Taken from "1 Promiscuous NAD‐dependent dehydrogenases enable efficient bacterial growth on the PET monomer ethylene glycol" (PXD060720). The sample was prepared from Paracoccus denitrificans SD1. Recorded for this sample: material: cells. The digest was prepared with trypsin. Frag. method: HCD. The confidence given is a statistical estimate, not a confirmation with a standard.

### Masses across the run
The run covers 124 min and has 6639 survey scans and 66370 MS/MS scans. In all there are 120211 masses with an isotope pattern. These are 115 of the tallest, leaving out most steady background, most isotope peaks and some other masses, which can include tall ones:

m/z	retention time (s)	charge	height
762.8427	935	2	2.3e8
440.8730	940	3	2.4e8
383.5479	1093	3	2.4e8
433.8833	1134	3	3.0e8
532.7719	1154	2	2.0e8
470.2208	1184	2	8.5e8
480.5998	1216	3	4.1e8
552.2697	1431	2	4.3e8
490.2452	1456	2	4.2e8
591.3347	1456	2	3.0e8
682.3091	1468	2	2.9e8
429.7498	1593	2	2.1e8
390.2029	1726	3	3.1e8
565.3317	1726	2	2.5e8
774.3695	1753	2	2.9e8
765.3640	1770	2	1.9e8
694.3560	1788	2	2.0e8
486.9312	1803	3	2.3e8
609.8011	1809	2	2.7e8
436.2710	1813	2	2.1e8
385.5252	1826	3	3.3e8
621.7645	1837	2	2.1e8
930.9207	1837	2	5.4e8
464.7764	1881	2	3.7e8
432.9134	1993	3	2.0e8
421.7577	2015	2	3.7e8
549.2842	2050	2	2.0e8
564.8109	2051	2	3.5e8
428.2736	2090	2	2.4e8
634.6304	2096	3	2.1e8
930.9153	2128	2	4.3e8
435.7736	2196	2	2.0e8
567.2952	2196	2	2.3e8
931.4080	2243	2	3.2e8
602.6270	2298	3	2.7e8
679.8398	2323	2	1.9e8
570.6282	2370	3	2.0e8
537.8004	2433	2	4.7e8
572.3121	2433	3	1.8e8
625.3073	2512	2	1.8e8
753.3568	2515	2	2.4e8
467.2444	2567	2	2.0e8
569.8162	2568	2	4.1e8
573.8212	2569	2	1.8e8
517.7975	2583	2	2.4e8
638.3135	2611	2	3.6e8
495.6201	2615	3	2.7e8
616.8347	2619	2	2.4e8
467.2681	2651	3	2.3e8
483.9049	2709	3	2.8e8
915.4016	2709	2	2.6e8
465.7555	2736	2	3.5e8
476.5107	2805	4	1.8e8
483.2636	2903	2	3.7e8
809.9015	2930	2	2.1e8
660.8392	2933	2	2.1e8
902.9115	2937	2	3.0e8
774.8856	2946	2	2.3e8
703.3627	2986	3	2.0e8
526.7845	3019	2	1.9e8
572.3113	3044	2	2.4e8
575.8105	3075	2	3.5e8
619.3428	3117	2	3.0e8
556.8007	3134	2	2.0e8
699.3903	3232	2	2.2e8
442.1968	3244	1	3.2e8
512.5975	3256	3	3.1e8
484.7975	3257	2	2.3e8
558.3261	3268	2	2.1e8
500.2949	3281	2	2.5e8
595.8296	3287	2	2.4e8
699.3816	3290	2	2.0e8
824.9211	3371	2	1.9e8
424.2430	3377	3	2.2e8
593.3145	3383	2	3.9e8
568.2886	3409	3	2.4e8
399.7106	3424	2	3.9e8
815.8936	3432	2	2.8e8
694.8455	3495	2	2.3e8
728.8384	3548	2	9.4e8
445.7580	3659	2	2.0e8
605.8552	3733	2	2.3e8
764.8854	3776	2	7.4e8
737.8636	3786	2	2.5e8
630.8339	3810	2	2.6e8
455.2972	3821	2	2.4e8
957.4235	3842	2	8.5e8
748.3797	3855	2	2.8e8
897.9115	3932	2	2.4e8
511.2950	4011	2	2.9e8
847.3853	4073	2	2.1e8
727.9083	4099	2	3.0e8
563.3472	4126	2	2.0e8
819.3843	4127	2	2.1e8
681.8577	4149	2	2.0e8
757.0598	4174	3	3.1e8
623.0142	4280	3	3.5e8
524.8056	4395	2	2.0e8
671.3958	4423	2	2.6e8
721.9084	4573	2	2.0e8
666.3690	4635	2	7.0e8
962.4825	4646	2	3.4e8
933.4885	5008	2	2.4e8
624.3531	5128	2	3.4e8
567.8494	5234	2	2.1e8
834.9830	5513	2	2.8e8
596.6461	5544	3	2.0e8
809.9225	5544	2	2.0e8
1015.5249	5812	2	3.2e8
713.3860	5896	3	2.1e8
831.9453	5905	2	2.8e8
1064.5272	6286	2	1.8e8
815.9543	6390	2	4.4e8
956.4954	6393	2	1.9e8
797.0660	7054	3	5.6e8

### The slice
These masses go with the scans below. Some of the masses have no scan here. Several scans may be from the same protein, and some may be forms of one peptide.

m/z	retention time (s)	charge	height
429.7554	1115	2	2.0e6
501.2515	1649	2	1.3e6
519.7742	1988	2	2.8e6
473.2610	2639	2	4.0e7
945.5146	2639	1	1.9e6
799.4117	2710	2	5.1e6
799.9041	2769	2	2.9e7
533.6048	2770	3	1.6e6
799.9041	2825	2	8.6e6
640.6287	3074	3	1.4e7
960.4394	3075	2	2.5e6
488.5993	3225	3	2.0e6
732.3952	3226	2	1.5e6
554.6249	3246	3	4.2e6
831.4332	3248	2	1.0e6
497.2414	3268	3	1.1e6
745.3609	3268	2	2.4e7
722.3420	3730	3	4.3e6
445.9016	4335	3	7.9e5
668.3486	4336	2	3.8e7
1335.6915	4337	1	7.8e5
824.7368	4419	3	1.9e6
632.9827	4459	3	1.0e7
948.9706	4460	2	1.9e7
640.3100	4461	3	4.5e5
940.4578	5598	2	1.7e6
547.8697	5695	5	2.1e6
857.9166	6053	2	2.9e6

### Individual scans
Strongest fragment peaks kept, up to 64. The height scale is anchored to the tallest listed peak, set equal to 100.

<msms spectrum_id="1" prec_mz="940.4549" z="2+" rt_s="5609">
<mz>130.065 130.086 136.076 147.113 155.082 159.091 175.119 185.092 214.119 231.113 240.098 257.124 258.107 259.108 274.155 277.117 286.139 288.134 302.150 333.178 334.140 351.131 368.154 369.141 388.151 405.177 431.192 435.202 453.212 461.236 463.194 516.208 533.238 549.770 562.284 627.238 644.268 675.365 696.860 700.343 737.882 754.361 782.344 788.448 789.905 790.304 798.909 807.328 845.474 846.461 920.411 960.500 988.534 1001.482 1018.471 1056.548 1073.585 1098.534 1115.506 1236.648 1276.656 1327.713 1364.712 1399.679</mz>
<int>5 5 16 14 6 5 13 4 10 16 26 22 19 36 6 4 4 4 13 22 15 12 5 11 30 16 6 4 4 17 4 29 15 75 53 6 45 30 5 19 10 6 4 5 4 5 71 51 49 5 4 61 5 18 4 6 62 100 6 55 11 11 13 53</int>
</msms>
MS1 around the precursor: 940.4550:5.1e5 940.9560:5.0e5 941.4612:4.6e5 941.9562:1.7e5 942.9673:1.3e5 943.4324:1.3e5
ID: (-17.03)-QFEQQYLDGLITQGEK [very strong, 99%]
Source protein: DNA-directed RNA polymerase subunit beta' (rpoC, A1B017)
Fragment matches: y1 = 147.113 | y3 = 333.178 | y4 = 461.236 | y5 = 562.284 | y6 = 675.365 | y7 = 788.448 | y8 = 845.474 | y9 = 960.500 | y10 = 1073.585 | y11 = 1236.648 | y12 = 1364.712 | b2 = 259.108 | b3 = 388.151 | b4 = 516.208 | b5 = 644.268 | b6 = 807.328 | b7 = 920.411 | y1-NH3 = 130.086 | y13-H2O^2 = 737.882 | b5-NH3 = 627.238 | b6-NH3 = 790.304 | a2 = 231.113 | int. EQ-H2O = 240.098 | int. QQ = 257.124 | int. EQ = 258.107 | int. FE = 277.117 | int. LDG = 286.139 | int. FEQ = 405.177 | int. FEQQ = 533.238 | immonium Y = 136.076

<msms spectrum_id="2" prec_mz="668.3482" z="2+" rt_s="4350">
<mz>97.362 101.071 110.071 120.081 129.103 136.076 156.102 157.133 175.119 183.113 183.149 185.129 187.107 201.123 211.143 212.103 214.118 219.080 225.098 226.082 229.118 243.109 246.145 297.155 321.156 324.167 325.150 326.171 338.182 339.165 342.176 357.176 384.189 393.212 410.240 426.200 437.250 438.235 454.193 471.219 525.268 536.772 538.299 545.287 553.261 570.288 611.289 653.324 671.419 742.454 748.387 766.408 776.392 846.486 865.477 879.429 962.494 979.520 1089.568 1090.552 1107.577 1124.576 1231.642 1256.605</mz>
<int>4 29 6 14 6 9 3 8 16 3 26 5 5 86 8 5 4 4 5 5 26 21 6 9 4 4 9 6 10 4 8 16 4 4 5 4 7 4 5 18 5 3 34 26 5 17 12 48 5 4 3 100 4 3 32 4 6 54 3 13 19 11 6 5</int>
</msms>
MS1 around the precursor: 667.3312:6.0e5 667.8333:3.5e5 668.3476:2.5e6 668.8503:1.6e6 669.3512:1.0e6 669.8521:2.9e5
ID: DIQNVIDTVYR [very strong, 99%]
Source protein: DNA-directed RNA polymerase subunit beta' (rpoC, A1B017)
Fragment matches: y1 = 175.119 | y2 = 338.182 | y3 = 437.250 | y4 = 538.299 | y5 = 653.324 | y6 = 766.408 | y7 = 865.477 | y8 = 979.520 | y9 = 1107.577 | b2 = 229.118 | b3 = 357.176 | b4 = 471.219 | b5 = 570.288 | y2-NH3 = 321.156 | y8-NH3 = 962.494 | y9-H2O = 1089.568 | y9-NH3 = 1090.552 | y9-H2O^2 = 545.287 | b3-H2O = 339.165 | b4-NH3 = 454.193 | b5-NH3 = 553.261 | a2 = 201.123 | int. NV = 214.118 | int. QN = 243.109 | int. QNV = 342.176 | immonium Q = 101.071 | immonium Y = 136.076

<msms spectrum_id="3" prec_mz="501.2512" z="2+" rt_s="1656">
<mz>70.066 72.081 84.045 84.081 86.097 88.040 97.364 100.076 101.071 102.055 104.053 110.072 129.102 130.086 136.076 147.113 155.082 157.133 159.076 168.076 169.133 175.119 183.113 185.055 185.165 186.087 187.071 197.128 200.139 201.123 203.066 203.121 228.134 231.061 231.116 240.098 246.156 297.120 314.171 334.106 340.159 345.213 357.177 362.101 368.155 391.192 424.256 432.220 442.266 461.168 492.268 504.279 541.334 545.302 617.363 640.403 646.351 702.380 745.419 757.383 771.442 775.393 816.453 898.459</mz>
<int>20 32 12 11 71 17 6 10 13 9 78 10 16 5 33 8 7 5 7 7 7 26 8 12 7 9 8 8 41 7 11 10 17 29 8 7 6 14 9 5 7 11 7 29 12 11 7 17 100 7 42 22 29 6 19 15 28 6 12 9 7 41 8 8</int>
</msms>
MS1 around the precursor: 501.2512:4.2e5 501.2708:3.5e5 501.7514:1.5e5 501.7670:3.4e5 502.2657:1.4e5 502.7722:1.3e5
ID: DDMVVPPTK [very strong, 99%]
Source protein: DNA-directed RNA polymerase subunit beta' (rpoC, A1B017)
Fragment matches: y1 = 147.113 | y3 = 345.213 | y4 = 442.266 | y5 = 541.334 | y6 = 640.403 | y7 = 771.442 | b2 = 231.061 | b3 = 362.101 | b4 = 461.168 | y1-H2O = 129.102 | y1-NH3 = 130.086 | y4-H2O = 424.256 | a1 = 88.040 | a2 = 203.066 | a3 = 334.106 | immonium P = 70.066 | immonium V = 72.081 | immonium K-NH3 = 84.081 | immonium M = 104.053
Apparently also in the isolation window: QGAGAILTDR, charge 2, m/z 501.27; its peaks: y1 = 175.119 | b2 = 186.087 | y3 = 391.192 | y4 = 504.279 | y5 = 617.363 | y7 = 745.419 | y8 = 816.453

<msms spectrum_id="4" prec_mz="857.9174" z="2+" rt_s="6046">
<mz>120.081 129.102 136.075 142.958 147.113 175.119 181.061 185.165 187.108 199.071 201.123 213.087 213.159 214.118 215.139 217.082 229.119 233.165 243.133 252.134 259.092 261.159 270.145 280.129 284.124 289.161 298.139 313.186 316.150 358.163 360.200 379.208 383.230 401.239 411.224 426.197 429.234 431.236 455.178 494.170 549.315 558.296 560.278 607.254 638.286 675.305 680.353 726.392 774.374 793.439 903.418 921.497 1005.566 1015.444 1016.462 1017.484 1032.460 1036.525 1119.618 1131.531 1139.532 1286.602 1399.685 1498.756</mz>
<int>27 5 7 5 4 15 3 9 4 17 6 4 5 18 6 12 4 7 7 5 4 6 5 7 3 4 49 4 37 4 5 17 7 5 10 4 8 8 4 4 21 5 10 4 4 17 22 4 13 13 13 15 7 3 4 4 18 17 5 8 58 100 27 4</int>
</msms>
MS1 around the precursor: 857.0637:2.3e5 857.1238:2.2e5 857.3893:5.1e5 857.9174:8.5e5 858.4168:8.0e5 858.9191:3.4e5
ID: ESVIFCDQIMGLGFR [strong, 90%]
Source protein: DNA-directed RNA polymerase subunit beta' (rpoC, A1B017)
Fragment matches: y1 = 175.119 | y3 = 379.208 | y5 = 549.315 | y6 = 680.353 | y7 = 793.439 | y8 = 921.497 | y9 = 1036.525 | y10 = 1139.532 | y11 = 1286.602 | y12 = 1399.685 | y13 = 1498.756 | b2 = 217.082 | b3 = 316.150 | b4 = 429.234 | b2-H2O = 199.071 | b3-H2O = 298.139 | b4-H2O = 411.224 | b5-H2O = 558.296 | a4 = 401.239 | int. VI-CO = 185.165 | int. SV = 187.108 | int. VI = 213.159 | int. IF-CO = 233.165 | int. IF = 261.159 | int. FCDQ = 494.170 | immonium F = 120.081

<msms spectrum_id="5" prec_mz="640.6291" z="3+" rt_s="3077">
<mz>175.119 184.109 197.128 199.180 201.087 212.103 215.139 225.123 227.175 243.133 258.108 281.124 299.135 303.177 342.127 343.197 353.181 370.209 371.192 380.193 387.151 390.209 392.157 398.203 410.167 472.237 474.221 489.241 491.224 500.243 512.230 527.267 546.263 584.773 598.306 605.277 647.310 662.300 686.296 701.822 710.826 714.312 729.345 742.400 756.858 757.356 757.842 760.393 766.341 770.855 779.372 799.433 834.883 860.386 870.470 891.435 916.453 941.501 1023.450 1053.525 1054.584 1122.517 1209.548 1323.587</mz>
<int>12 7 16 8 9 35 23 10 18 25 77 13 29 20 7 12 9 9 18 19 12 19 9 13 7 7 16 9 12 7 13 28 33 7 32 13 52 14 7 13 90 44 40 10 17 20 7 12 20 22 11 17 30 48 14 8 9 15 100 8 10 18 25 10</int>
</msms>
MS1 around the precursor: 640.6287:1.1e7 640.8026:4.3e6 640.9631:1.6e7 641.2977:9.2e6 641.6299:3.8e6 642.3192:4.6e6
ID: GAELEPNSVYMMAHSGAR [very strong, 99%]
Source protein: DNA-directed RNA polymerase subunit beta' (rpoC, A1B017)
Fragment matches: y1 = 175.119 | y3 = 303.177 | y4 = 390.209 | y5 = 527.267 | y6 = 598.306 | y7 = 729.345 | y8 = 860.386 | y9 = 1023.450 | y9^2 = 512.230 | y10 = 1122.517 | y11 = 1209.548 | y11^2 = 605.277 | y12 = 1323.587 | y12^2 = 662.300 | y13^2 = 710.826 | b3 = 258.108 | b4 = 371.192 | y13-H2O^2 = 701.822 | y14-H2O^2 = 766.341 | b4-H2O = 353.181 | a4 = 343.197 | int. PN-CO = 184.109 | int. AE = 201.087 | int. PN = 212.103 | int. EL-CO = 215.139 | int. EL-H2O = 225.123 | int. EL = 243.133 | int. PNS-H2O = 281.124 | int. PNS = 299.135 | int. PNSV = 398.203

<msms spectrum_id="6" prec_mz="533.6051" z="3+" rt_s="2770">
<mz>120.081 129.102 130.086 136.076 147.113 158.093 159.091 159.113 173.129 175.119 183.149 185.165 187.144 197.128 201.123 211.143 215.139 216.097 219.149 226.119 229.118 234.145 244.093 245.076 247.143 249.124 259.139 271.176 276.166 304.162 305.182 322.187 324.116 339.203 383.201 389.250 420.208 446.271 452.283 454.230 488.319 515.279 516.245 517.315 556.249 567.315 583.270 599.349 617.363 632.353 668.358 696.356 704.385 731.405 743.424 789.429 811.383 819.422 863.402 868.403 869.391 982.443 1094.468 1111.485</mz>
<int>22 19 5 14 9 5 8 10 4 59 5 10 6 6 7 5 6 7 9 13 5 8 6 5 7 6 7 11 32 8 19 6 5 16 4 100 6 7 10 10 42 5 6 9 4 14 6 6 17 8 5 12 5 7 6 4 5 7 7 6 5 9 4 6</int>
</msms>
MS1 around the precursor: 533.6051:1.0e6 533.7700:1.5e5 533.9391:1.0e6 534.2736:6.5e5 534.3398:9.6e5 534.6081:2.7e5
ID: LPQIDEN(+0.98)GNEVITR [strong, 95%]
Source protein: DNA-directed RNA polymerase subunit beta' (rpoC, A1B017)
Fragment matches: y1 = 175.119 | y2 = 276.166 | y3 = 389.250 | y4 = 488.319 | y5 = 617.363 | y6 = 731.405 | b2 = 211.143 | b3 = 339.203 | b4 = 452.283 | b5 = 567.315 | b6 = 696.356 | b7 = 811.383 | b8 = 868.403 | b9 = 982.443 | b10 = 1111.485 | y1-NH3 = 158.093 | y2-NH3 = 259.139 | y5-H2O = 599.349 | b10-NH3 = 1094.468 | a2 = 183.149 | a6 = 668.358 | int. IT-CO = 187.144 | int. IT-H2O = 197.128 | int. ID-CO = 201.123 | int. IT = 215.139 | int. NE-CO = 216.097 | int. PQ = 226.119 | int. ID = 229.118 | int. NE = 244.093 | int. DE = 245.076 | int. PQID = 454.230 | int. PQIDE = 583.270

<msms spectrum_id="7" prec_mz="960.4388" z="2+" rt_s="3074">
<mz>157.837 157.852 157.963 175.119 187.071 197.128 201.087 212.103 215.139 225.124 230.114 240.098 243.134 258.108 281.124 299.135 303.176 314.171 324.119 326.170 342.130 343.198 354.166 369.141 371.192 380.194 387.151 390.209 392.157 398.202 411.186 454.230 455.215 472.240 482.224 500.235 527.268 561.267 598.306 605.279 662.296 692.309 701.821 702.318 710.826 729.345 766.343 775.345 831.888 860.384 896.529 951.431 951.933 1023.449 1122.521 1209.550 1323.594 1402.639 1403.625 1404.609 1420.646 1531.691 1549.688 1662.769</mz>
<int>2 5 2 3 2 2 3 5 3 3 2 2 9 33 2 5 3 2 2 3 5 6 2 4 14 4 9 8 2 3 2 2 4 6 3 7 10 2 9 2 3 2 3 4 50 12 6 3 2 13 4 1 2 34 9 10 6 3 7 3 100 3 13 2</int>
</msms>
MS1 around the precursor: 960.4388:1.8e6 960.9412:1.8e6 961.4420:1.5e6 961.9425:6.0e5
The same neutral mass as scan 5, in a different charge state and at about the same time. The peaks in common include scan 5's y8, y9, y10, y11, y11^2, y12, y12^2 and y13^2.
ID: GAELEPNSVYMMAHSGAR [very strong, 99%]
Source protein: DNA-directed RNA polymerase subunit beta' (rpoC, A1B017)
Fragment matches: y1 = 175.119 | y3 = 303.176 | y4 = 390.209 | y5 = 527.268 | y6 = 598.306 | y7 = 729.345 | y8 = 860.384 | y9 = 1023.449 | y10 = 1122.521 | y11 = 1209.550 | y11^2 = 605.279 | y12 = 1323.594 | y12^2 = 662.296 | y13 = 1420.646 | y13^2 = 710.826 | y14 = 1549.688 | y14^2 = 775.345 | y15 = 1662.769 | y15^2 = 831.888 | b3 = 258.108 | b4 = 371.192 | b5 = 500.235 | y13-H2O = 1402.639 | y13-NH3 = 1403.625 | y13-H2O^2 = 701.821 | y13-NH3^2 = 702.318 | y14-H2O^2 = 766.343 | b3-H2O = 240.098 | b5-H2O = 482.224 | a3 = 230.114 | a4 = 343.198 | a5 = 472.240 | prec-H2O^2 = 951.431 | prec-NH3^2 = 951.933 | int. AE = 201.087 | int. PN = 212.103 | int. EL-CO = 215.139 | int. EL-H2O = 225.124 | int. EL = 243.134 | int. PNS-H2O = 281.124 | int. PNS = 299.135 | int. AEL = 314.171 | int. PNSV = 398.202 | int. LEPN = 454.230 | int. PNSVY = 561.267 | int. PNSVYM = 692.309

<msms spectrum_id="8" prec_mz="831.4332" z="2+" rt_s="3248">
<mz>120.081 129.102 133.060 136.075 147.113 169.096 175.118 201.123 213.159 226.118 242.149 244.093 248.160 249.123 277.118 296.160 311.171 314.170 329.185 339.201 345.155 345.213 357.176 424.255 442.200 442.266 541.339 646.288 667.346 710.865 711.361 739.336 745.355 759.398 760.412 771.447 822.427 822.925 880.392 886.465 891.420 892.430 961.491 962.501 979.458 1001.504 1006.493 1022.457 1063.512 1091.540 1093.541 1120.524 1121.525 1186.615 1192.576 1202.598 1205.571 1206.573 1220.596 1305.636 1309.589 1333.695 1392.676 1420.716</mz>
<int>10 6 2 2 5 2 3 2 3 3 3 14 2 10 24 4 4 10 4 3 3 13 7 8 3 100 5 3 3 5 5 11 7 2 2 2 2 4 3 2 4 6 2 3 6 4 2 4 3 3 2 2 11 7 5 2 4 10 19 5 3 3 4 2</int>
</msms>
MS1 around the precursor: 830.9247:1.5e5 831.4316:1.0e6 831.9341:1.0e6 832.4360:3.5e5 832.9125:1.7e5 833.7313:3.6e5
Relative to scan 3, this peptide measures about 660.36 Da heavier. Recurring here: scan 3's y1, y3, y4, y5 and y7. Moved by the same mass: scan 3's b2 to 891.420 (b9 here), b3 to 1022.457 (b10 here), b4 to 1121.525 (b11 here).
ID: AGISFGKDDMVVPPTK [very strong, 99%]
Source protein: DNA-directed RNA polymerase subunit beta' (rpoC, A1B017)
Fragment matches: y1 = 147.113 | y2 = 248.160 | y3 = 345.213 | y4 = 442.266 | y5 = 541.339 | y7 = 771.447 | y8 = 886.465 | y9 = 1001.504 | y11 = 1186.615 | y12 = 1333.695 | y12^2 = 667.346 | y13 = 1420.716 | y13^2 = 710.865 | b3 = 242.149 | b4 = 329.185 | b9 = 891.420 | b10 = 1022.457 | b11 = 1121.525 | b12 = 1220.596 | y1-H2O = 129.102 | y4-H2O = 424.255 | b4-H2O = 311.171 | b12-H2O = 1202.598 | a11 = 1093.541 | prec-H2O^2 = 822.427 | prec-NH3^2 = 822.925 | int. IS = 201.123 | int. PPT = 296.160 | immonium F = 120.081 | y13^2+i = 711.361

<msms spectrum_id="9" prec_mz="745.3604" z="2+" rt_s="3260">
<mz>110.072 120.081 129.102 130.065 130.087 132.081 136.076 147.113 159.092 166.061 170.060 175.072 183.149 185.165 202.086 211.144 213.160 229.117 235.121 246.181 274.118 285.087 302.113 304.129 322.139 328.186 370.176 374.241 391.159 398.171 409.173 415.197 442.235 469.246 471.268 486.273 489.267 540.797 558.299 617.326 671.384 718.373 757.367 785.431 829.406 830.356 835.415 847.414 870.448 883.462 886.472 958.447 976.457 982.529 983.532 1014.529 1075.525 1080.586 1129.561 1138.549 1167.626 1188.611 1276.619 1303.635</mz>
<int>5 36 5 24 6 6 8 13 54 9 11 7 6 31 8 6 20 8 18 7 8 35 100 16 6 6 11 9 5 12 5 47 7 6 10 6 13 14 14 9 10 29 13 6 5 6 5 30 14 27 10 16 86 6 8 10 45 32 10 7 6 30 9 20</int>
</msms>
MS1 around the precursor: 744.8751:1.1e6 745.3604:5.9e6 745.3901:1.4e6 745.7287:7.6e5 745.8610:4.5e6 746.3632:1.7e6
ID: WDLVEETQDQVK [very strong, 99%]
Source protein: DNA-directed RNA polymerase subunit beta' (rpoC, A1B017)
Fragment matches: y1 = 147.113 | y2 = 246.181 | y3 = 374.241 | y4 = 489.267 | y5 = 617.326 | y6 = 718.373 | y7 = 847.414 | y8 = 976.457 | y9 = 1075.525 | y10 = 1188.611 | y11 = 1303.635 | b2 = 302.113 | b3 = 415.197 | y1-H2O = 129.102 | y1-NH3 = 130.087 | y7-H2O = 829.406 | y8-H2O = 958.447 | a2 = 274.118 | int. LV-CO = 185.165 | int. LV = 213.160 | int. DL = 229.117 | int. DLV = 328.186 | immonium W = 159.092

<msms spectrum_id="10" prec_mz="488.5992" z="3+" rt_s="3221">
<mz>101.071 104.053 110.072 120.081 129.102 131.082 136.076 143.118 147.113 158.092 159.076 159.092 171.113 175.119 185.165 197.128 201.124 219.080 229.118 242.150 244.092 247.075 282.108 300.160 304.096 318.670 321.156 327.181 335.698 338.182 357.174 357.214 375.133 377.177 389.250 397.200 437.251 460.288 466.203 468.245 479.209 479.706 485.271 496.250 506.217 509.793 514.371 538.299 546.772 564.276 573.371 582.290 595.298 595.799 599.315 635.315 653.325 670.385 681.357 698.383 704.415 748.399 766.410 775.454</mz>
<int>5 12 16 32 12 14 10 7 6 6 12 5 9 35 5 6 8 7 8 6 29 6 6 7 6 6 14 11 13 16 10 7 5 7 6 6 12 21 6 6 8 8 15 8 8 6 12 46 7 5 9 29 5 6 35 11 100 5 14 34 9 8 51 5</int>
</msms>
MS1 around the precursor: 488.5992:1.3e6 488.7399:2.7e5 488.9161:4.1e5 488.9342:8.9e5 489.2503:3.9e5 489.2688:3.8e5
Compared with scan 2, the neutral mass is about 128.09 Da heavier. Shared peaks include that scan's y1, y2, y3, y4, y5 and y6. Moved by the same mass: scan 2's b2 to 357.214 (b3 here), b3 to 485.271 (b4 here), b4 to 599.315 (b5 here), b5 to 698.383 (b6 here).
ID: KDIQNVIDTVYR [very strong, 99%]
Source protein: DNA-directed RNA polymerase subunit beta' (rpoC, A1B017)
Fragment matches: y1 = 175.119 | y2 = 338.182 | y3 = 437.251 | y4 = 538.299 | y5 = 653.325 | y6 = 766.410 | b3 = 357.214 | b4 = 485.271 | b5 = 599.315 | b5^2 = 300.160 | b6 = 698.383 | y1-NH3 = 158.092 | y2-NH3 = 321.156 | y5-H2O = 635.315 | y6-H2O = 748.399 | b4-NH3 = 468.245 | b5-NH3 = 582.290 | b6-NH3 = 681.357 | a6 = 670.385 | int. TV = 201.124 | int. DI = 229.118 | int. IQ = 242.150 | int. DIQ = 357.174 | immonium Q = 101.071 | immonium Y = 136.076
Apparently also in the isolation window: ASEAETTAMIATIR, charge 3, m/z 488.92; its peaks: b2 = 159.076 | y3 = 389.250 | y4 = 460.288 | y5 = 573.371 | y6 = 704.415 | y7 = 775.454

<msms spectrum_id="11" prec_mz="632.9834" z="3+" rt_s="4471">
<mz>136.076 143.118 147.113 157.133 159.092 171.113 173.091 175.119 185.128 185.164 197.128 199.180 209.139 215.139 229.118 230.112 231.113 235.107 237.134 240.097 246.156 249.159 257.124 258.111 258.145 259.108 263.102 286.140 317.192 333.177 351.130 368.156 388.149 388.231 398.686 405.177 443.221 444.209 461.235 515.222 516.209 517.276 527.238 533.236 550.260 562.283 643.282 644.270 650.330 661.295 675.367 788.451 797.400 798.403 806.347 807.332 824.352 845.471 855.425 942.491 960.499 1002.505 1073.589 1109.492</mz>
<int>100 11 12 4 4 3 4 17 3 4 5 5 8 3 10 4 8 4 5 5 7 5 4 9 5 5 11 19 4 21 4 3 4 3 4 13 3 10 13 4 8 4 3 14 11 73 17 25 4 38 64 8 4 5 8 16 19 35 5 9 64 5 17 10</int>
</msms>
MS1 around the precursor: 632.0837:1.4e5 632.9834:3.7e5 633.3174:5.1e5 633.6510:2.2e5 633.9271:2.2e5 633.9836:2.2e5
Compared with scan 1, the neutral mass is about 17.03 Da heavier. Shared peaks include that scan's y3, y4, y5, y6, y7, y8, y9 and y10. Shifted by that mass: scan 1's b3 to 405.177, b4 to 533.236, b5 to 661.295, b6 to 824.352.
ID: QFEQQYLDGLITQGEK [very strong, 99%]
Source protein: DNA-directed RNA polymerase subunit beta' (rpoC, A1B017)
Fragment matches: y1 = 147.113 | y3 = 333.177 | y4 = 461.235 | y5 = 562.283 | y6 = 675.367 | y7 = 788.451 | y8 = 845.471 | y9 = 960.499 | y10 = 1073.589 | b3 = 405.177 | b4 = 533.236 | b5 = 661.295 | b6 = 824.352 | b9 = 1109.492 | y2-H2O = 258.145 | y4-H2O = 443.221 | y4-NH3 = 444.209 | y9-H2O = 942.491 | b2-NH3 = 259.108 | b3-NH3 = 388.149 | b4-H2O = 515.222 | b4-NH3 = 516.209 | b5-H2O = 643.282 | b5-NH3 = 644.270 | b6-H2O = 806.347 | b6-NH3 = 807.332 | int. GL-CO = 143.118 | int. GL = 171.113 | int. IT-H2O = 197.128 | int. IT = 215.139 | int. LD = 229.118 | int. TQ = 230.112 | int. EQ-H2O = 240.097 | int. QQ = 257.124 | int. EQ = 258.111 | int. LDG = 286.140 | immonium Y = 136.076

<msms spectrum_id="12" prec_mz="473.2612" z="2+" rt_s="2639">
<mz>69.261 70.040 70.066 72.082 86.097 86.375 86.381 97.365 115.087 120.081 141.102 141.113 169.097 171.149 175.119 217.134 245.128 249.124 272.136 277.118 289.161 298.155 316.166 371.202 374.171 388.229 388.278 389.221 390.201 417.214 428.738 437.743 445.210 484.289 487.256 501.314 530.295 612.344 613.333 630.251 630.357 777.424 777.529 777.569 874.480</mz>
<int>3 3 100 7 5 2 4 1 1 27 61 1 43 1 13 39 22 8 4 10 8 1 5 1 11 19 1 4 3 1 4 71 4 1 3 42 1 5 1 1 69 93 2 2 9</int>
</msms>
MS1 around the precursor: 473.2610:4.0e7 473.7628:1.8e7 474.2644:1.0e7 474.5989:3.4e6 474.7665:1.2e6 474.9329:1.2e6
ID: APFELVNR [very strong, 99%]
Source protein: DNA-directed RNA polymerase subunit beta' (rpoC, A1B017)
Fragment matches: y1 = 175.119 | y2 = 289.161 | y3 = 388.229 | y4 = 501.314 | y5 = 630.357 | y6 = 777.424 | y6^2 = 389.221 | y7 = 874.480 | y7^2 = 437.743 | b2 = 169.097 | b3 = 316.166 | b4 = 445.210 | y2-NH3 = 272.136 | y3-NH3 = 371.202 | y4-NH3 = 484.289 | y5-H2O = 612.344 | y5-NH3 = 613.333 | y7-H2O^2 = 428.738 | b3-H2O = 298.155 | a2 = 141.102 | a4 = 417.214 | int. PF-CO = 217.134 | int. PF = 245.128 | int. FE-CO = 249.124 | int. FE = 277.118 | int. PFE = 374.171 | int. FEL = 390.201 | int. PFEL = 487.256 | immonium P = 70.066 | immonium V = 72.082 | immonium L/I = 86.097 | immonium F = 120.081

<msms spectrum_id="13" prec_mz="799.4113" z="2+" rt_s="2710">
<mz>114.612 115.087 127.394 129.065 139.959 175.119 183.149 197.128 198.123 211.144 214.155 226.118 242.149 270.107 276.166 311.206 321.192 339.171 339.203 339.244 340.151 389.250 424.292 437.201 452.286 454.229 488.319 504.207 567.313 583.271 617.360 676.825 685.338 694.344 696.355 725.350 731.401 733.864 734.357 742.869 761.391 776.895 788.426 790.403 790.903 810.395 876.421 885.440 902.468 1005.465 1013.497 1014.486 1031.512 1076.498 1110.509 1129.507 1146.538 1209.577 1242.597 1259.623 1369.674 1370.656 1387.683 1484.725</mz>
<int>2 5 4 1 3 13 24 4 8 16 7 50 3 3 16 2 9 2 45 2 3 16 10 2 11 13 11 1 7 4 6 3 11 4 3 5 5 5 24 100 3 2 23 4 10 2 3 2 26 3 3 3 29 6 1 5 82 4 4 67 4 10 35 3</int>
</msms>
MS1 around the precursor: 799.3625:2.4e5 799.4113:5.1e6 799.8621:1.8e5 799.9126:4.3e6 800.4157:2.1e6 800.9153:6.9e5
Compared with scan 6, this peptide measures about 0.99 Da lighter. Recurring here: that scan's b5, b6, y1, y2, y3, y4, y5 and y6. Shifted by that mass: scan 6's b7 to 810.395, b10 to 1110.509.
ID: LPQIDENGNEVITR [very strong, 99%]
Source protein: DNA-directed RNA polymerase subunit beta' (rpoC, A1B017)
Fragment matches: y1 = 175.119 | y2 = 276.166 | y3 = 389.250 | y4 = 488.319 | y5 = 617.360 | y6 = 731.401 | y7 = 788.426 | y8 = 902.468 | y9 = 1031.512 | y10 = 1146.538 | y11 = 1259.623 | y12 = 1387.683 | y12^2 = 694.344 | y13 = 1484.725 | y13^2 = 742.869 | b2 = 211.144 | b3 = 339.203 | b4 = 452.286 | b5 = 567.313 | b6 = 696.355 | b7 = 810.395 | b10 = 1110.509 | b11 = 1209.577 | y8-NH3 = 885.440 | y9-H2O = 1013.497 | y9-NH3 = 1014.486 | y10-NH3 = 1129.507 | y11-NH3 = 1242.597 | y12-H2O = 1369.674 | y12-NH3 = 1370.656 | y12-H2O^2 = 685.338 | y13-H2O^2 = 733.864 | y13-NH3^2 = 734.357 | b3-H2O = 321.192 | a2 = 183.149 | a3 = 311.206 | a4 = 424.292 | prec-H2O^2 = 790.403 | prec-NH3^2 = 790.903 | int. PQ-CO = 198.123 | int. QI-CO = 214.155 | int. PQ = 226.118 | int. QI = 242.149 | int. PQID = 454.229 | int. PQIDE = 583.271

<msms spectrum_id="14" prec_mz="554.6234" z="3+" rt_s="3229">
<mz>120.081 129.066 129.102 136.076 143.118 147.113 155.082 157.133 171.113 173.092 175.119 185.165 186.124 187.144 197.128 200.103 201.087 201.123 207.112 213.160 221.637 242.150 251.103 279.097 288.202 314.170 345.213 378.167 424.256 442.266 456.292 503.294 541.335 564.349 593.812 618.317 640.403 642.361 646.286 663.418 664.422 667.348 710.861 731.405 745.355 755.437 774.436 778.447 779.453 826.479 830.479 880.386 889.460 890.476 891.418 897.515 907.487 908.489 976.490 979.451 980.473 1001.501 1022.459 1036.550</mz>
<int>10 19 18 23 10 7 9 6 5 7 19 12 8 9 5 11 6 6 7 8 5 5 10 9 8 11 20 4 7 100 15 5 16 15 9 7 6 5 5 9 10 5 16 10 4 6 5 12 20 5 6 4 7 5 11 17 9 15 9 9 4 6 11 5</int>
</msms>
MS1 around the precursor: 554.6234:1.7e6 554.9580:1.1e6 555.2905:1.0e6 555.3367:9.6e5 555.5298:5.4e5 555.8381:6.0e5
The same neutral mass as scan 8, in a different charge state and at about the same time. Shared peaks include that scan's b10, y1, y3, y4, y5, y9, y12^2 and y13^2.
ID: AGISFGKDDMVVPPTK [very strong, 99%]
Source protein: DNA-directed RNA polymerase subunit beta' (rpoC, A1B017)
Fragment matches: y1 = 147.113 | y3 = 345.213 | y4 = 442.266 | y4^2 = 221.637 | y5 = 541.335 | y6 = 640.403 | y9 = 1001.501 | y11^2 = 593.812 | y12^2 = 667.348 | y13^2 = 710.861 | b2 = 129.066 | b3 = 242.150 | b9 = 891.418 | b10 = 1022.459 | y1-H2O = 129.102 | y4-H2O = 424.256 | immonium F = 120.081

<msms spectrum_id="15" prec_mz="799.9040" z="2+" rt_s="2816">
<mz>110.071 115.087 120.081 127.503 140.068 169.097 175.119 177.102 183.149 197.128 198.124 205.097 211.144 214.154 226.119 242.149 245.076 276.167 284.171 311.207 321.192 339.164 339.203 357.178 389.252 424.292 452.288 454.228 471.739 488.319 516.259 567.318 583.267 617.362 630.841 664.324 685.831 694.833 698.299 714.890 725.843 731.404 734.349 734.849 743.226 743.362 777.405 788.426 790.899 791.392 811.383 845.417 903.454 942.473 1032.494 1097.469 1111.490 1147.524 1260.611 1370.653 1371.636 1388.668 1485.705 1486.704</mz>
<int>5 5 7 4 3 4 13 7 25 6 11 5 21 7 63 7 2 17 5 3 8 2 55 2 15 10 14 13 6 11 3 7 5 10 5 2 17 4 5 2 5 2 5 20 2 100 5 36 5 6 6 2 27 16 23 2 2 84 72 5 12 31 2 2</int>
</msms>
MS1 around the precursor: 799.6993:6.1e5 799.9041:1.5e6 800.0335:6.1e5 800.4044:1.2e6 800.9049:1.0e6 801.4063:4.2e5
The same neutral mass as scan 6, in a different charge state. Recurring here: scan 6's b7, b10, y1, y2, y3, y4, y5 and y6.
ID: LPQIDEN(+0.98)GNEVITR [very strong, 99%]
Source protein: DNA-directed RNA polymerase subunit beta' (rpoC, A1B017)
Fragment matches: y1 = 175.119 | y2 = 276.167 | y3 = 389.252 | y4 = 488.319 | y5 = 617.362 | y6 = 731.404 | y7 = 788.426 | y8 = 903.454 | y9 = 1032.494 | y10 = 1147.524 | y11 = 1260.611 | y12 = 1388.668 | y12^2 = 694.833 | y13 = 1485.705 | y13^2 = 743.362 | b2 = 211.144 | b3 = 339.203 | b4 = 452.288 | b5 = 567.318 | b7 = 811.383 | b10 = 1111.490 | y12-H2O = 1370.653 | y12-NH3 = 1371.636 | y12-H2O^2 = 685.831 | y13-NH3^2 = 734.849 | b3-H2O = 321.192 | a2 = 183.149 | a3 = 311.207 | a4 = 424.292 | prec-H2O^2 = 790.899 | prec-NH3^2 = 791.392 | int. PQ-CO = 198.124 | int. QI-CO = 214.154 | int. PQ = 226.119 | int. QI = 242.149 | int. DE = 245.076 | int. QID = 357.178 | int. PQID = 454.228 | int. PQIDEN(+0.98) = 698.299 | y13+i = 1486.704

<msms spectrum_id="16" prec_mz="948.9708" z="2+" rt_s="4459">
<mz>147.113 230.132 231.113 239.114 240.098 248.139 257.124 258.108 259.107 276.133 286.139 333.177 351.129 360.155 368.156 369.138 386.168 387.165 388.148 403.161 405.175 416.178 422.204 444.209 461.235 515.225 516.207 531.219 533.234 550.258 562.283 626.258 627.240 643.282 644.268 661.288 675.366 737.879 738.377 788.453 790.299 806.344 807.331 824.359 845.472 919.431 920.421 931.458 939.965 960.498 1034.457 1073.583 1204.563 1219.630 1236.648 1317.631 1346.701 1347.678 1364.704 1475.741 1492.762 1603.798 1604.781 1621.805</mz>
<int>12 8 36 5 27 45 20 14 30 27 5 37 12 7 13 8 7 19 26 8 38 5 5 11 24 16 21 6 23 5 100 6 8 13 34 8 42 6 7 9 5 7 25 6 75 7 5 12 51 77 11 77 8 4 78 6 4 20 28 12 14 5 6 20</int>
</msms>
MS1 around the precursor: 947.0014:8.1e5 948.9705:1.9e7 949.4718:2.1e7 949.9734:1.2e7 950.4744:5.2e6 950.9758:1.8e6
The same neutral mass as scan 11, in a different charge state and at about the same time. Shared peaks include scan 11's y3, y4, y5, y6, y7, y8, y9 and y10.
ID: QFEQQYLDGLITQGEK [very strong, 99%]
Source protein: DNA-directed RNA polymerase subunit beta' (rpoC, A1B017)
Fragment matches: y1 = 147.113 | y3 = 333.177 | y4 = 461.235 | y5 = 562.283 | y6 = 675.366 | y7 = 788.453 | y8 = 845.472 | y9 = 960.498 | y10 = 1073.583 | y11 = 1236.648 | y12 = 1364.704 | y13 = 1492.762 | b2 = 276.133 | b3 = 405.175 | b4 = 533.234 | b5 = 661.288 | b6 = 824.359 | y4-NH3 = 444.209 | y11-NH3 = 1219.630 | y12-H2O = 1346.701 | y12-NH3 = 1347.678 | y13-NH3 = 1475.741 | y13-H2O^2 = 737.879 | y13-NH3^2 = 738.377 | b2-NH3 = 259.107 | b3-H2O = 387.165 | b3-NH3 = 388.148 | b4-H2O = 515.225 | b4-NH3 = 516.207 | b5-H2O = 643.282 | b5-NH3 = 644.268 | b6-H2O = 806.344 | b6-NH3 = 807.331 | b7-H2O = 919.431 | b7-NH3 = 920.421 | b8-H2O = 1034.457 | b10-H2O = 1204.563 | a2 = 248.139 | prec-H2O^2 = 939.965 | int. EQ-H2O = 240.098 | int. QQ = 257.124 | int. EQ = 258.108 | int. LDG = 286.139 | int. EQQ-H2O = 368.156 | int. EQQ = 386.168 | int. TQGE = 416.178

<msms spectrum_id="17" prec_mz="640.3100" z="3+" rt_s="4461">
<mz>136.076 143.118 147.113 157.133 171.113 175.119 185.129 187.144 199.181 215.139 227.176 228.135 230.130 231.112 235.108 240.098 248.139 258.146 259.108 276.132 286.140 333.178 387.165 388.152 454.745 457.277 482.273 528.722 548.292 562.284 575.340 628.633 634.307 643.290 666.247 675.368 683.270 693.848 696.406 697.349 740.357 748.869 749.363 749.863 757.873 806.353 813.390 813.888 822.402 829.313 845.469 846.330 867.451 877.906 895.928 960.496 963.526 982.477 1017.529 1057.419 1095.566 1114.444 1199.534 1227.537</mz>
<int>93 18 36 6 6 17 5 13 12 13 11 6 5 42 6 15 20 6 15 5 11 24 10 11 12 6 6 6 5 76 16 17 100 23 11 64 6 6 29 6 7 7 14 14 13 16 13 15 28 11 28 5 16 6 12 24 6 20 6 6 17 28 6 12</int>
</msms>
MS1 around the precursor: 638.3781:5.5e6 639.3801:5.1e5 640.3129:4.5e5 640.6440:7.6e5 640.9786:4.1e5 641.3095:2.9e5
Against scan 11, this peptide measures about 21.98 Da heavier. Shared peaks include scan 11's y1, y3, y5, y6 and y8. Shifted by that mass: scan 11's y9 to 982.477, y10 to 1095.566.
ID: QFEQQYLDGLITQGEK with a sodium ion in place of a proton (+21.982 Da) (unlocalised) [strong, 90%]
Source protein: DNA-directed RNA polymerase subunit beta' (rpoC, A1B017)
Fragment matches: y1 = 147.113 | y3 = 333.178 | y5 = 562.284 | y6 = 675.368 | y8 = 845.469 | y9 = 982.477 | y10 = 1095.566 | y10^2 = 548.292 | y12^2 = 693.848 | y13^2 = 757.873 | y14^2 = 822.402 | y15^2 = 895.928 | b2 = 276.132 | y2-H2O = 258.146 | y13-H2O^2 = 748.869 | y13-NH3^2 = 749.363 | y14-H2O^2 = 813.390 | y14-NH3^2 = 813.888 | b2-NH3 = 259.108 | b3-H2O = 387.165 | b3-NH3 = 388.152 | b5-H2O = 643.290 | b6-H2O = 806.353 | b8-NH3 = 1057.419 | b9-NH3 = 1114.444 | b10-NH3 = 1227.537 | a2 = 248.139 | prec-H2O^3 = 634.307 | int. GL-CO = 143.118 | int. GL = 171.113 | int. IT-CO = 187.144 | int. LI-CO = 199.181 | int. IT = 215.139 | int. LI = 227.176 | immonium Y = 136.076 | y13-NH3^2+i = 749.863

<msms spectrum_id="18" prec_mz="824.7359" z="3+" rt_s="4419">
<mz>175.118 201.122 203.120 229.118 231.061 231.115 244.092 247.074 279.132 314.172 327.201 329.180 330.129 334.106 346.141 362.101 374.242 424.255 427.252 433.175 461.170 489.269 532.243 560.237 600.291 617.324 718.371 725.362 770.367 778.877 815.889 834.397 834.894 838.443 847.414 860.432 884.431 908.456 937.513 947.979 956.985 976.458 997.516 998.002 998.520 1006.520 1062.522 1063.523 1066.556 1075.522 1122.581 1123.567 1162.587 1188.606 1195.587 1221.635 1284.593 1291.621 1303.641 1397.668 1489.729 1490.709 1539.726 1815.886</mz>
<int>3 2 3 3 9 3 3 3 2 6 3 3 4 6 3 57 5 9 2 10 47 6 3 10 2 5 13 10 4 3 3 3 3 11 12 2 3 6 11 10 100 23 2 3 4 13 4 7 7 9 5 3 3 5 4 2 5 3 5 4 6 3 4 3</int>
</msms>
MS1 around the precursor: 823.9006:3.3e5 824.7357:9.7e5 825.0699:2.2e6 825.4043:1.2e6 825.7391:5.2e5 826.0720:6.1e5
Relative to scan 9, the neutral mass is about 982.48 Da heavier. Shared peaks include scan 9's y4, y5, y6, y7, y8, y9, y10 and y11. Shifted by that mass: scan 9's b2 to 1284.593 (b11 here), b3 to 1397.668 (b12 here).
ID: DDMVVPPTKWDLVEETQDQVK [very strong, 99%]
Source protein: DNA-directed RNA polymerase subunit beta' (rpoC, A1B017)
Fragment matches: y3 = 374.242 | y4 = 489.269 | y5 = 617.324 | y6 = 718.371 | y7 = 847.414 | y8 = 976.458 | y9 = 1075.522 | y10 = 1188.606 | y11 = 1303.641 | y12 = 1489.729 | y15^2 = 908.456 | y16^2 = 956.985 | y17^2 = 1006.520 | b2 = 231.061 | b3 = 362.101 | b4 = 461.170 | b5 = 560.237 | b11 = 1284.593 | b12 = 1397.668 | y5-NH3 = 600.291 | y16-H2O^2 = 947.979 | y17-H2O^2 = 997.516 | y17-NH3^2 = 998.002 | a3 = 334.106 | a4 = 433.175 | a5 = 532.243 | int. DL-CO = 201.122 | int. MV-CO = 203.120 | int. DL = 229.118 | int. MV = 231.115 | int. QD = 244.092 | int. DM = 247.074 | int. PTK = 327.201 | int. DMV = 346.141 | int. PPTK = 424.255 | int. PPTKWD = 725.362

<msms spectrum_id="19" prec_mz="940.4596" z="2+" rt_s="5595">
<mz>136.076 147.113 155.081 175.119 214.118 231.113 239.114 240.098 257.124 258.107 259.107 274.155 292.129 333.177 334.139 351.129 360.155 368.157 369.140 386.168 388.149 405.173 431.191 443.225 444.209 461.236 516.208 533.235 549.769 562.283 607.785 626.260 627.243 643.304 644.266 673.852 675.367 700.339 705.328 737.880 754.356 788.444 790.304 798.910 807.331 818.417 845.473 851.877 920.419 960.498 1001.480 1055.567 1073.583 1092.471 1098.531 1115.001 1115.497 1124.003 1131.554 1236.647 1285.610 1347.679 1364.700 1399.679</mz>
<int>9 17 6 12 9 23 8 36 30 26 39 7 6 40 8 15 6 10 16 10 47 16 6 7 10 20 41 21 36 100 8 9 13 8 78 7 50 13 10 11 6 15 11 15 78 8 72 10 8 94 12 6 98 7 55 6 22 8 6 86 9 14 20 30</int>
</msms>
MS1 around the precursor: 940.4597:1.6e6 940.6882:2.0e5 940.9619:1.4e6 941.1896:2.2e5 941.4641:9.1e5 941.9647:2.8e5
Same precursor as scan 1 and at about the same time. Shared peaks include scan 1's y5, y6, y7, y8, y9, y10, y11 and y12.
ID: (-17.03)-QFEQQYLDGLITQGEK [very strong, 99%]
Source protein: DNA-directed RNA polymerase subunit beta' (rpoC, A1B017)
Fragment matches: y1 = 147.113 | y3 = 333.177 | y4 = 461.236 | y5 = 562.283 | y6 = 675.367 | y7 = 788.444 | y8 = 845.473 | y9 = 960.498 | y10 = 1073.583 | y11 = 1236.647 | y12 = 1364.700 | b2 = 259.107 | b3 = 388.149 | b4 = 516.208 | b5 = 644.266 | b6 = 807.331 | b7 = 920.419 | b9 = 1092.471 | y4-H2O = 443.225 | y4-NH3 = 444.209 | y10-H2O = 1055.567 | y12-NH3 = 1347.679 | y12-H2O^2 = 673.852 | y13-H2O^2 = 737.880 | b5-H2O = 626.260 | b5-NH3 = 627.243 | b6-NH3 = 790.304 | a2 = 231.113 | a3 = 360.155 | int. EQ-H2O = 240.098 | int. QQ = 257.124 | int. EQ = 258.107 | int. QY = 292.129 | int. EQQ-H2O = 368.157 | int. EQQ = 386.168 | int. FEQ = 405.173 | int. FEQQ = 533.235 | immonium Y = 136.076

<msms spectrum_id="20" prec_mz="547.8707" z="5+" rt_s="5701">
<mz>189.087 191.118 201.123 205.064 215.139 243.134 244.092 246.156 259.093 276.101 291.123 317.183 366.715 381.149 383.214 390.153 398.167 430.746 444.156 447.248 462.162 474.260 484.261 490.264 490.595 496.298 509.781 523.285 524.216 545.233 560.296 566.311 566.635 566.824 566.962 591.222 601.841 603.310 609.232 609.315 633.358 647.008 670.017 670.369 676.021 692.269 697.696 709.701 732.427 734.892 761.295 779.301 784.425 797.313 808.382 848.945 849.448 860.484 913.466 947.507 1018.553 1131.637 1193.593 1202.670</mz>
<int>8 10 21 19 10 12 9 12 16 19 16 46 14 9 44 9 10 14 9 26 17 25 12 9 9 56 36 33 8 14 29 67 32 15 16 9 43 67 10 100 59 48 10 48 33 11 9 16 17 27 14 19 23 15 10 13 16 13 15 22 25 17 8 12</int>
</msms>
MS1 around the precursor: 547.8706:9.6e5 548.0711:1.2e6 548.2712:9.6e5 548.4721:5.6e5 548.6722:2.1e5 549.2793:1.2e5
ID: GEGM(+15.99)AFTSLEEVEHALASGAVHLHAR [very strong, 99%]
Source protein: DNA-directed RNA polymerase subunit beta' (rpoC, A1B017)
Fragment matches: y2 = 246.156 | y3 = 383.214 | y4 = 496.298 | y5 = 633.358 | y5^2 = 317.183 | y6 = 732.427 | y6^2 = 366.715 | y8 = 860.484 | y8^2 = 430.746 | y9 = 947.507 | y9^2 = 474.260 | y10 = 1018.553 | y10^2 = 509.781 | y11 = 1131.637 | y12 = 1202.670 | y12^2 = 601.841 | y13^2 = 670.369 | y13^3 = 447.248 | y14^2 = 734.892 | y14^3 = 490.264 | y15^2 = 784.425 | y15^3 = 523.285 | y16^2 = 848.945 | y17^2 = 913.466 | y17^3 = 609.315 | y18^3 = 647.008 | y19^3 = 676.021 | y20^3 = 709.701 | b3 = 244.092 | b5 = 462.162 | b6 = 609.232 | b8 = 797.313 | b5-CH4SO = 398.167 | b5-H2O = 444.156 | b6-CH4SO = 545.233 | b6-H2O = 591.222 | b7-H2O = 692.269 | b8-H2O = 779.301 | int. TS = 189.087 | int. SL = 201.123 | int. GM(+15.99) = 205.064 | int. LE-CO = 215.139 | int. LE = 243.134 | int. EE = 259.093 | int. GM(+15.99)A = 276.101 | y14^3+i = 490.595 | y16^2+i = 849.448

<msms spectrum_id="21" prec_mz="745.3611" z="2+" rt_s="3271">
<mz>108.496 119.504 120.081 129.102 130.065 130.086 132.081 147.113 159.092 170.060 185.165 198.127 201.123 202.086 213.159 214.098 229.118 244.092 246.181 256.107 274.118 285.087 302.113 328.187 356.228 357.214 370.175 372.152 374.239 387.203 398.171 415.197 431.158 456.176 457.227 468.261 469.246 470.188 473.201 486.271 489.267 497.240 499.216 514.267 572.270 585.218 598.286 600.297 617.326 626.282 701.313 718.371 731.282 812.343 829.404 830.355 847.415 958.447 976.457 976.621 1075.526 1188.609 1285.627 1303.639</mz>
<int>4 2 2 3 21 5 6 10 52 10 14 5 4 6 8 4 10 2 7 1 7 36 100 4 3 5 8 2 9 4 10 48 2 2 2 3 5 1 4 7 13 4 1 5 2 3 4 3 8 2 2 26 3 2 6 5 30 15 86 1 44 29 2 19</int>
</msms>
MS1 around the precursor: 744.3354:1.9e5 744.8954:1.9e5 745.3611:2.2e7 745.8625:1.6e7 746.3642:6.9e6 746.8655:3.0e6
The same precursor as scan 9 and at about the same time. Shared peaks include scan 9's y4, y5, y6, y7, y8, y9, y10 and y11.
ID: WDLVEETQDQVK [very strong, 99%]
Source protein: DNA-directed RNA polymerase subunit beta' (rpoC, A1B017)
Fragment matches: y1 = 147.113 | y2 = 246.181 | y3 = 374.239 | y4 = 489.267 | y5 = 617.326 | y6 = 718.371 | y7 = 847.415 | y8 = 976.457 | y9 = 1075.526 | y10 = 1188.609 | y11 = 1303.639 | b2 = 302.113 | b3 = 415.197 | b4 = 514.267 | y1-H2O = 129.102 | y1-NH3 = 130.086 | y3-H2O = 356.228 | y3-NH3 = 357.214 | y5-NH3 = 600.297 | y7-H2O = 829.404 | y8-H2O = 958.447 | y11-H2O = 1285.627 | a2 = 274.118 | a3 = 387.203 | a4 = 486.271 | int. LV-CO = 185.165 | int. DL-CO = 201.123 | int. LV = 213.159 | int. DL = 229.118 | int. QD = 244.092 | int. DLV = 328.187 | int. QDQ = 372.152 | int. DLVE = 457.227 | int. TQDQ = 473.201 | immonium W = 159.092

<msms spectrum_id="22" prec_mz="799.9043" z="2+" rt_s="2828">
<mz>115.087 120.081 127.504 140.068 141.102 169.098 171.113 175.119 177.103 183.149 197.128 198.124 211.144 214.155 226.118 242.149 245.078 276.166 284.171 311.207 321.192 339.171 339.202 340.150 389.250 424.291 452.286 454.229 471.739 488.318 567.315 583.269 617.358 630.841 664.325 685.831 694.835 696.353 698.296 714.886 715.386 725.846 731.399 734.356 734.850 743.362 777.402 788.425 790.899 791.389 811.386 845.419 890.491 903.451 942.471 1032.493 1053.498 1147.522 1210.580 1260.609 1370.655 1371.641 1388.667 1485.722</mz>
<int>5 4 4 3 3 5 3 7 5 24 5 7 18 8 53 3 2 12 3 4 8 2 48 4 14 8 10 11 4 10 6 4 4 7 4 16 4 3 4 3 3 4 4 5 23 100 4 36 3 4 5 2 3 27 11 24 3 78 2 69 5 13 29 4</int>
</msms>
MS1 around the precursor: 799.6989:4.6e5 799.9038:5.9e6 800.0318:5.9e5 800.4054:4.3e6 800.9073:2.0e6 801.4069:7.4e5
The same neutral mass as scan 6, at another charge. Recurring here: scan 6's b6, b7, y1, y2, y3, y4, y5 and y6.
ID: LPQIDEN(+0.98)GNEVITR [very strong, 99%]
Source protein: DNA-directed RNA polymerase subunit beta' (rpoC, A1B017)
Fragment matches: y1 = 175.119 | y2 = 276.166 | y3 = 389.250 | y4 = 488.318 | y5 = 617.358 | y6 = 731.399 | y7 = 788.425 | y8 = 903.451 | y9 = 1032.493 | y10 = 1147.522 | y11 = 1260.609 | y12 = 1388.667 | y12^2 = 694.835 | y13 = 1485.722 | y13^2 = 743.362 | b2 = 211.144 | b3 = 339.202 | b4 = 452.286 | b5 = 567.315 | b6 = 696.353 | b7 = 811.386 | y12-H2O = 1370.655 | y12-NH3 = 1371.641 | y12-H2O^2 = 685.831 | y13-H2O^2 = 734.356 | y13-NH3^2 = 734.850 | b3-H2O = 321.192 | a2 = 183.149 | a3 = 311.207 | a4 = 424.291 | prec-H2O^2 = 790.899 | prec-NH3^2 = 791.389 | int. PQ-CO = 198.124 | int. QI-CO = 214.155 | int. PQ = 226.118 | int. QI = 242.149 | int. DE = 245.078 | int. PQID = 454.229 | int. PQIDE = 583.269 | int. PQIDEN(+0.98) = 698.296

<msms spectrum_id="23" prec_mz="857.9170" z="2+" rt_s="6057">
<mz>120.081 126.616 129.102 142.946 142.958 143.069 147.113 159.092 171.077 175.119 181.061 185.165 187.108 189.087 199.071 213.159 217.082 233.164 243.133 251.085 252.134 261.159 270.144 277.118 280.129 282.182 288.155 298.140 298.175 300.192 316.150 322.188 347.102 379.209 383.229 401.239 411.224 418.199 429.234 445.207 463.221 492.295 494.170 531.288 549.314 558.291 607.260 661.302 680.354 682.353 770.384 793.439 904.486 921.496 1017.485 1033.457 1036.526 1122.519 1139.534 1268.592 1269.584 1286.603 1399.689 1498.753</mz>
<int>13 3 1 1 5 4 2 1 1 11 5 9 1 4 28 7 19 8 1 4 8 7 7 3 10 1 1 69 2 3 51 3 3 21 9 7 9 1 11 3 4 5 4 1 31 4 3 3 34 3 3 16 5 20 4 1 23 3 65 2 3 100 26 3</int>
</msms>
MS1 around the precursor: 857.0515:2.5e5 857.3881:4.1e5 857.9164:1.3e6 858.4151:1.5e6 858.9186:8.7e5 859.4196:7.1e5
Same precursor as scan 4 and at about the same time. Recurring here: scan 4's y6, y7, y8, y9, y10, y11, y12 and y13.
ID: ESVIFCDQIMGLGFR [strong, 90%]
Source protein: DNA-directed RNA polymerase subunit beta' (rpoC, A1B017)
Fragment matches: y1 = 175.119 | y2 = 322.188 | y3 = 379.209 | y4 = 492.295 | y5 = 549.314 | y6 = 680.354 | y7 = 793.439 | y8 = 921.496 | y9 = 1036.526 | y10 = 1139.534 | y11 = 1286.603 | y12 = 1399.689 | y13 = 1498.753 | b2 = 217.082 | b3 = 316.150 | b4 = 429.234 | y11-H2O = 1268.592 | y11-NH3 = 1269.584 | b2-H2O = 199.071 | b3-H2O = 298.140 | b4-H2O = 411.224 | b5-H2O = 558.291 | b6-H2O = 661.302 | a2 = 189.087 | a3 = 288.155 | a4 = 401.239 | int. VI-CO = 185.165 | int. SV = 187.108 | int. VI = 213.159 | int. IF-CO = 233.164 | int. FC = 251.085 | int. IF = 261.159 | int. SVI-H2O = 282.182 | int. SVI = 300.192 | int. CDQ = 347.102 | int. FCDQ = 494.170 | immonium F = 120.081

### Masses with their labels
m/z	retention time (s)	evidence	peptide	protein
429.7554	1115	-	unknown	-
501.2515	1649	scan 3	DDMVVPPTK	rpoC
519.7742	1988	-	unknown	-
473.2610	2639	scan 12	APFELVNR	rpoC
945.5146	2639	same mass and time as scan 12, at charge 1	APFELVNR	rpoC
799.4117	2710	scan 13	LPQIDENGNEVITR	rpoC
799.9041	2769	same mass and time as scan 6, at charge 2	LPQIDEN(+0.98)GNEVITR	rpoC
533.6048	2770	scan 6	LPQIDEN(+0.98)GNEVITR	rpoC
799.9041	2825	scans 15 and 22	LPQIDEN(+0.98)GNEVITR	rpoC
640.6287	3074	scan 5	GAELEPNSVYMMAHSGAR	rpoC
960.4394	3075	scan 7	GAELEPNSVYMMAHSGAR	rpoC
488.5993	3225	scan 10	KDIQNVIDTVYR	rpoC
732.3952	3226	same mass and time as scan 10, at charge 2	KDIQNVIDTVYR	rpoC
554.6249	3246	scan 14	AGISFGKDDMVVPPTK	rpoC
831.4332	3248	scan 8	AGISFGKDDMVVPPTK	rpoC
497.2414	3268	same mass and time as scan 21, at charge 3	WDLVEETQDQVK	rpoC
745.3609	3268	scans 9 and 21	WDLVEETQDQVK	rpoC
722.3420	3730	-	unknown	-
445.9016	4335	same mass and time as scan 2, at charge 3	DIQNVIDTVYR	rpoC
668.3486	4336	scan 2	DIQNVIDTVYR	rpoC
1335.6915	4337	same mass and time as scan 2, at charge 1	DIQNVIDTVYR	rpoC
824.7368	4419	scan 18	DDMVVPPTKWDLVEETQDQVK	rpoC
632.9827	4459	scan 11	QFEQQYLDGLITQGEK	rpoC
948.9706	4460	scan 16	QFEQQYLDGLITQGEK	rpoC
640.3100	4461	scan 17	QFEQQYLDGLITQGEK with a sodium ion in place of a proton (+21.982 Da) (unlocalised)	rpoC
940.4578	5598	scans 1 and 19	(-17.03)-QFEQQYLDGLITQGEK	rpoC
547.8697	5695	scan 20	GEGM(+15.99)AFTSLEEVEHALASGAVHLHAR	rpoC
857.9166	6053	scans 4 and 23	ESVIFCDQIMGLGFR	rpoC

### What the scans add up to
- Scans 1, 2, 3, 4, 5, 6, 7, 8, 9, 10, 11, 12, 13, 14, 15, 16, 17, 18, 19, 20, 21, 22 and 23: 12 peptides of DNA-directed RNA polymerase subunit beta' (rpoC, A1B017). These scans cover residues 525-550, 555-568, 588-595, 600-611, 617-631, 636-679 and 711-728 of its 1402 residues.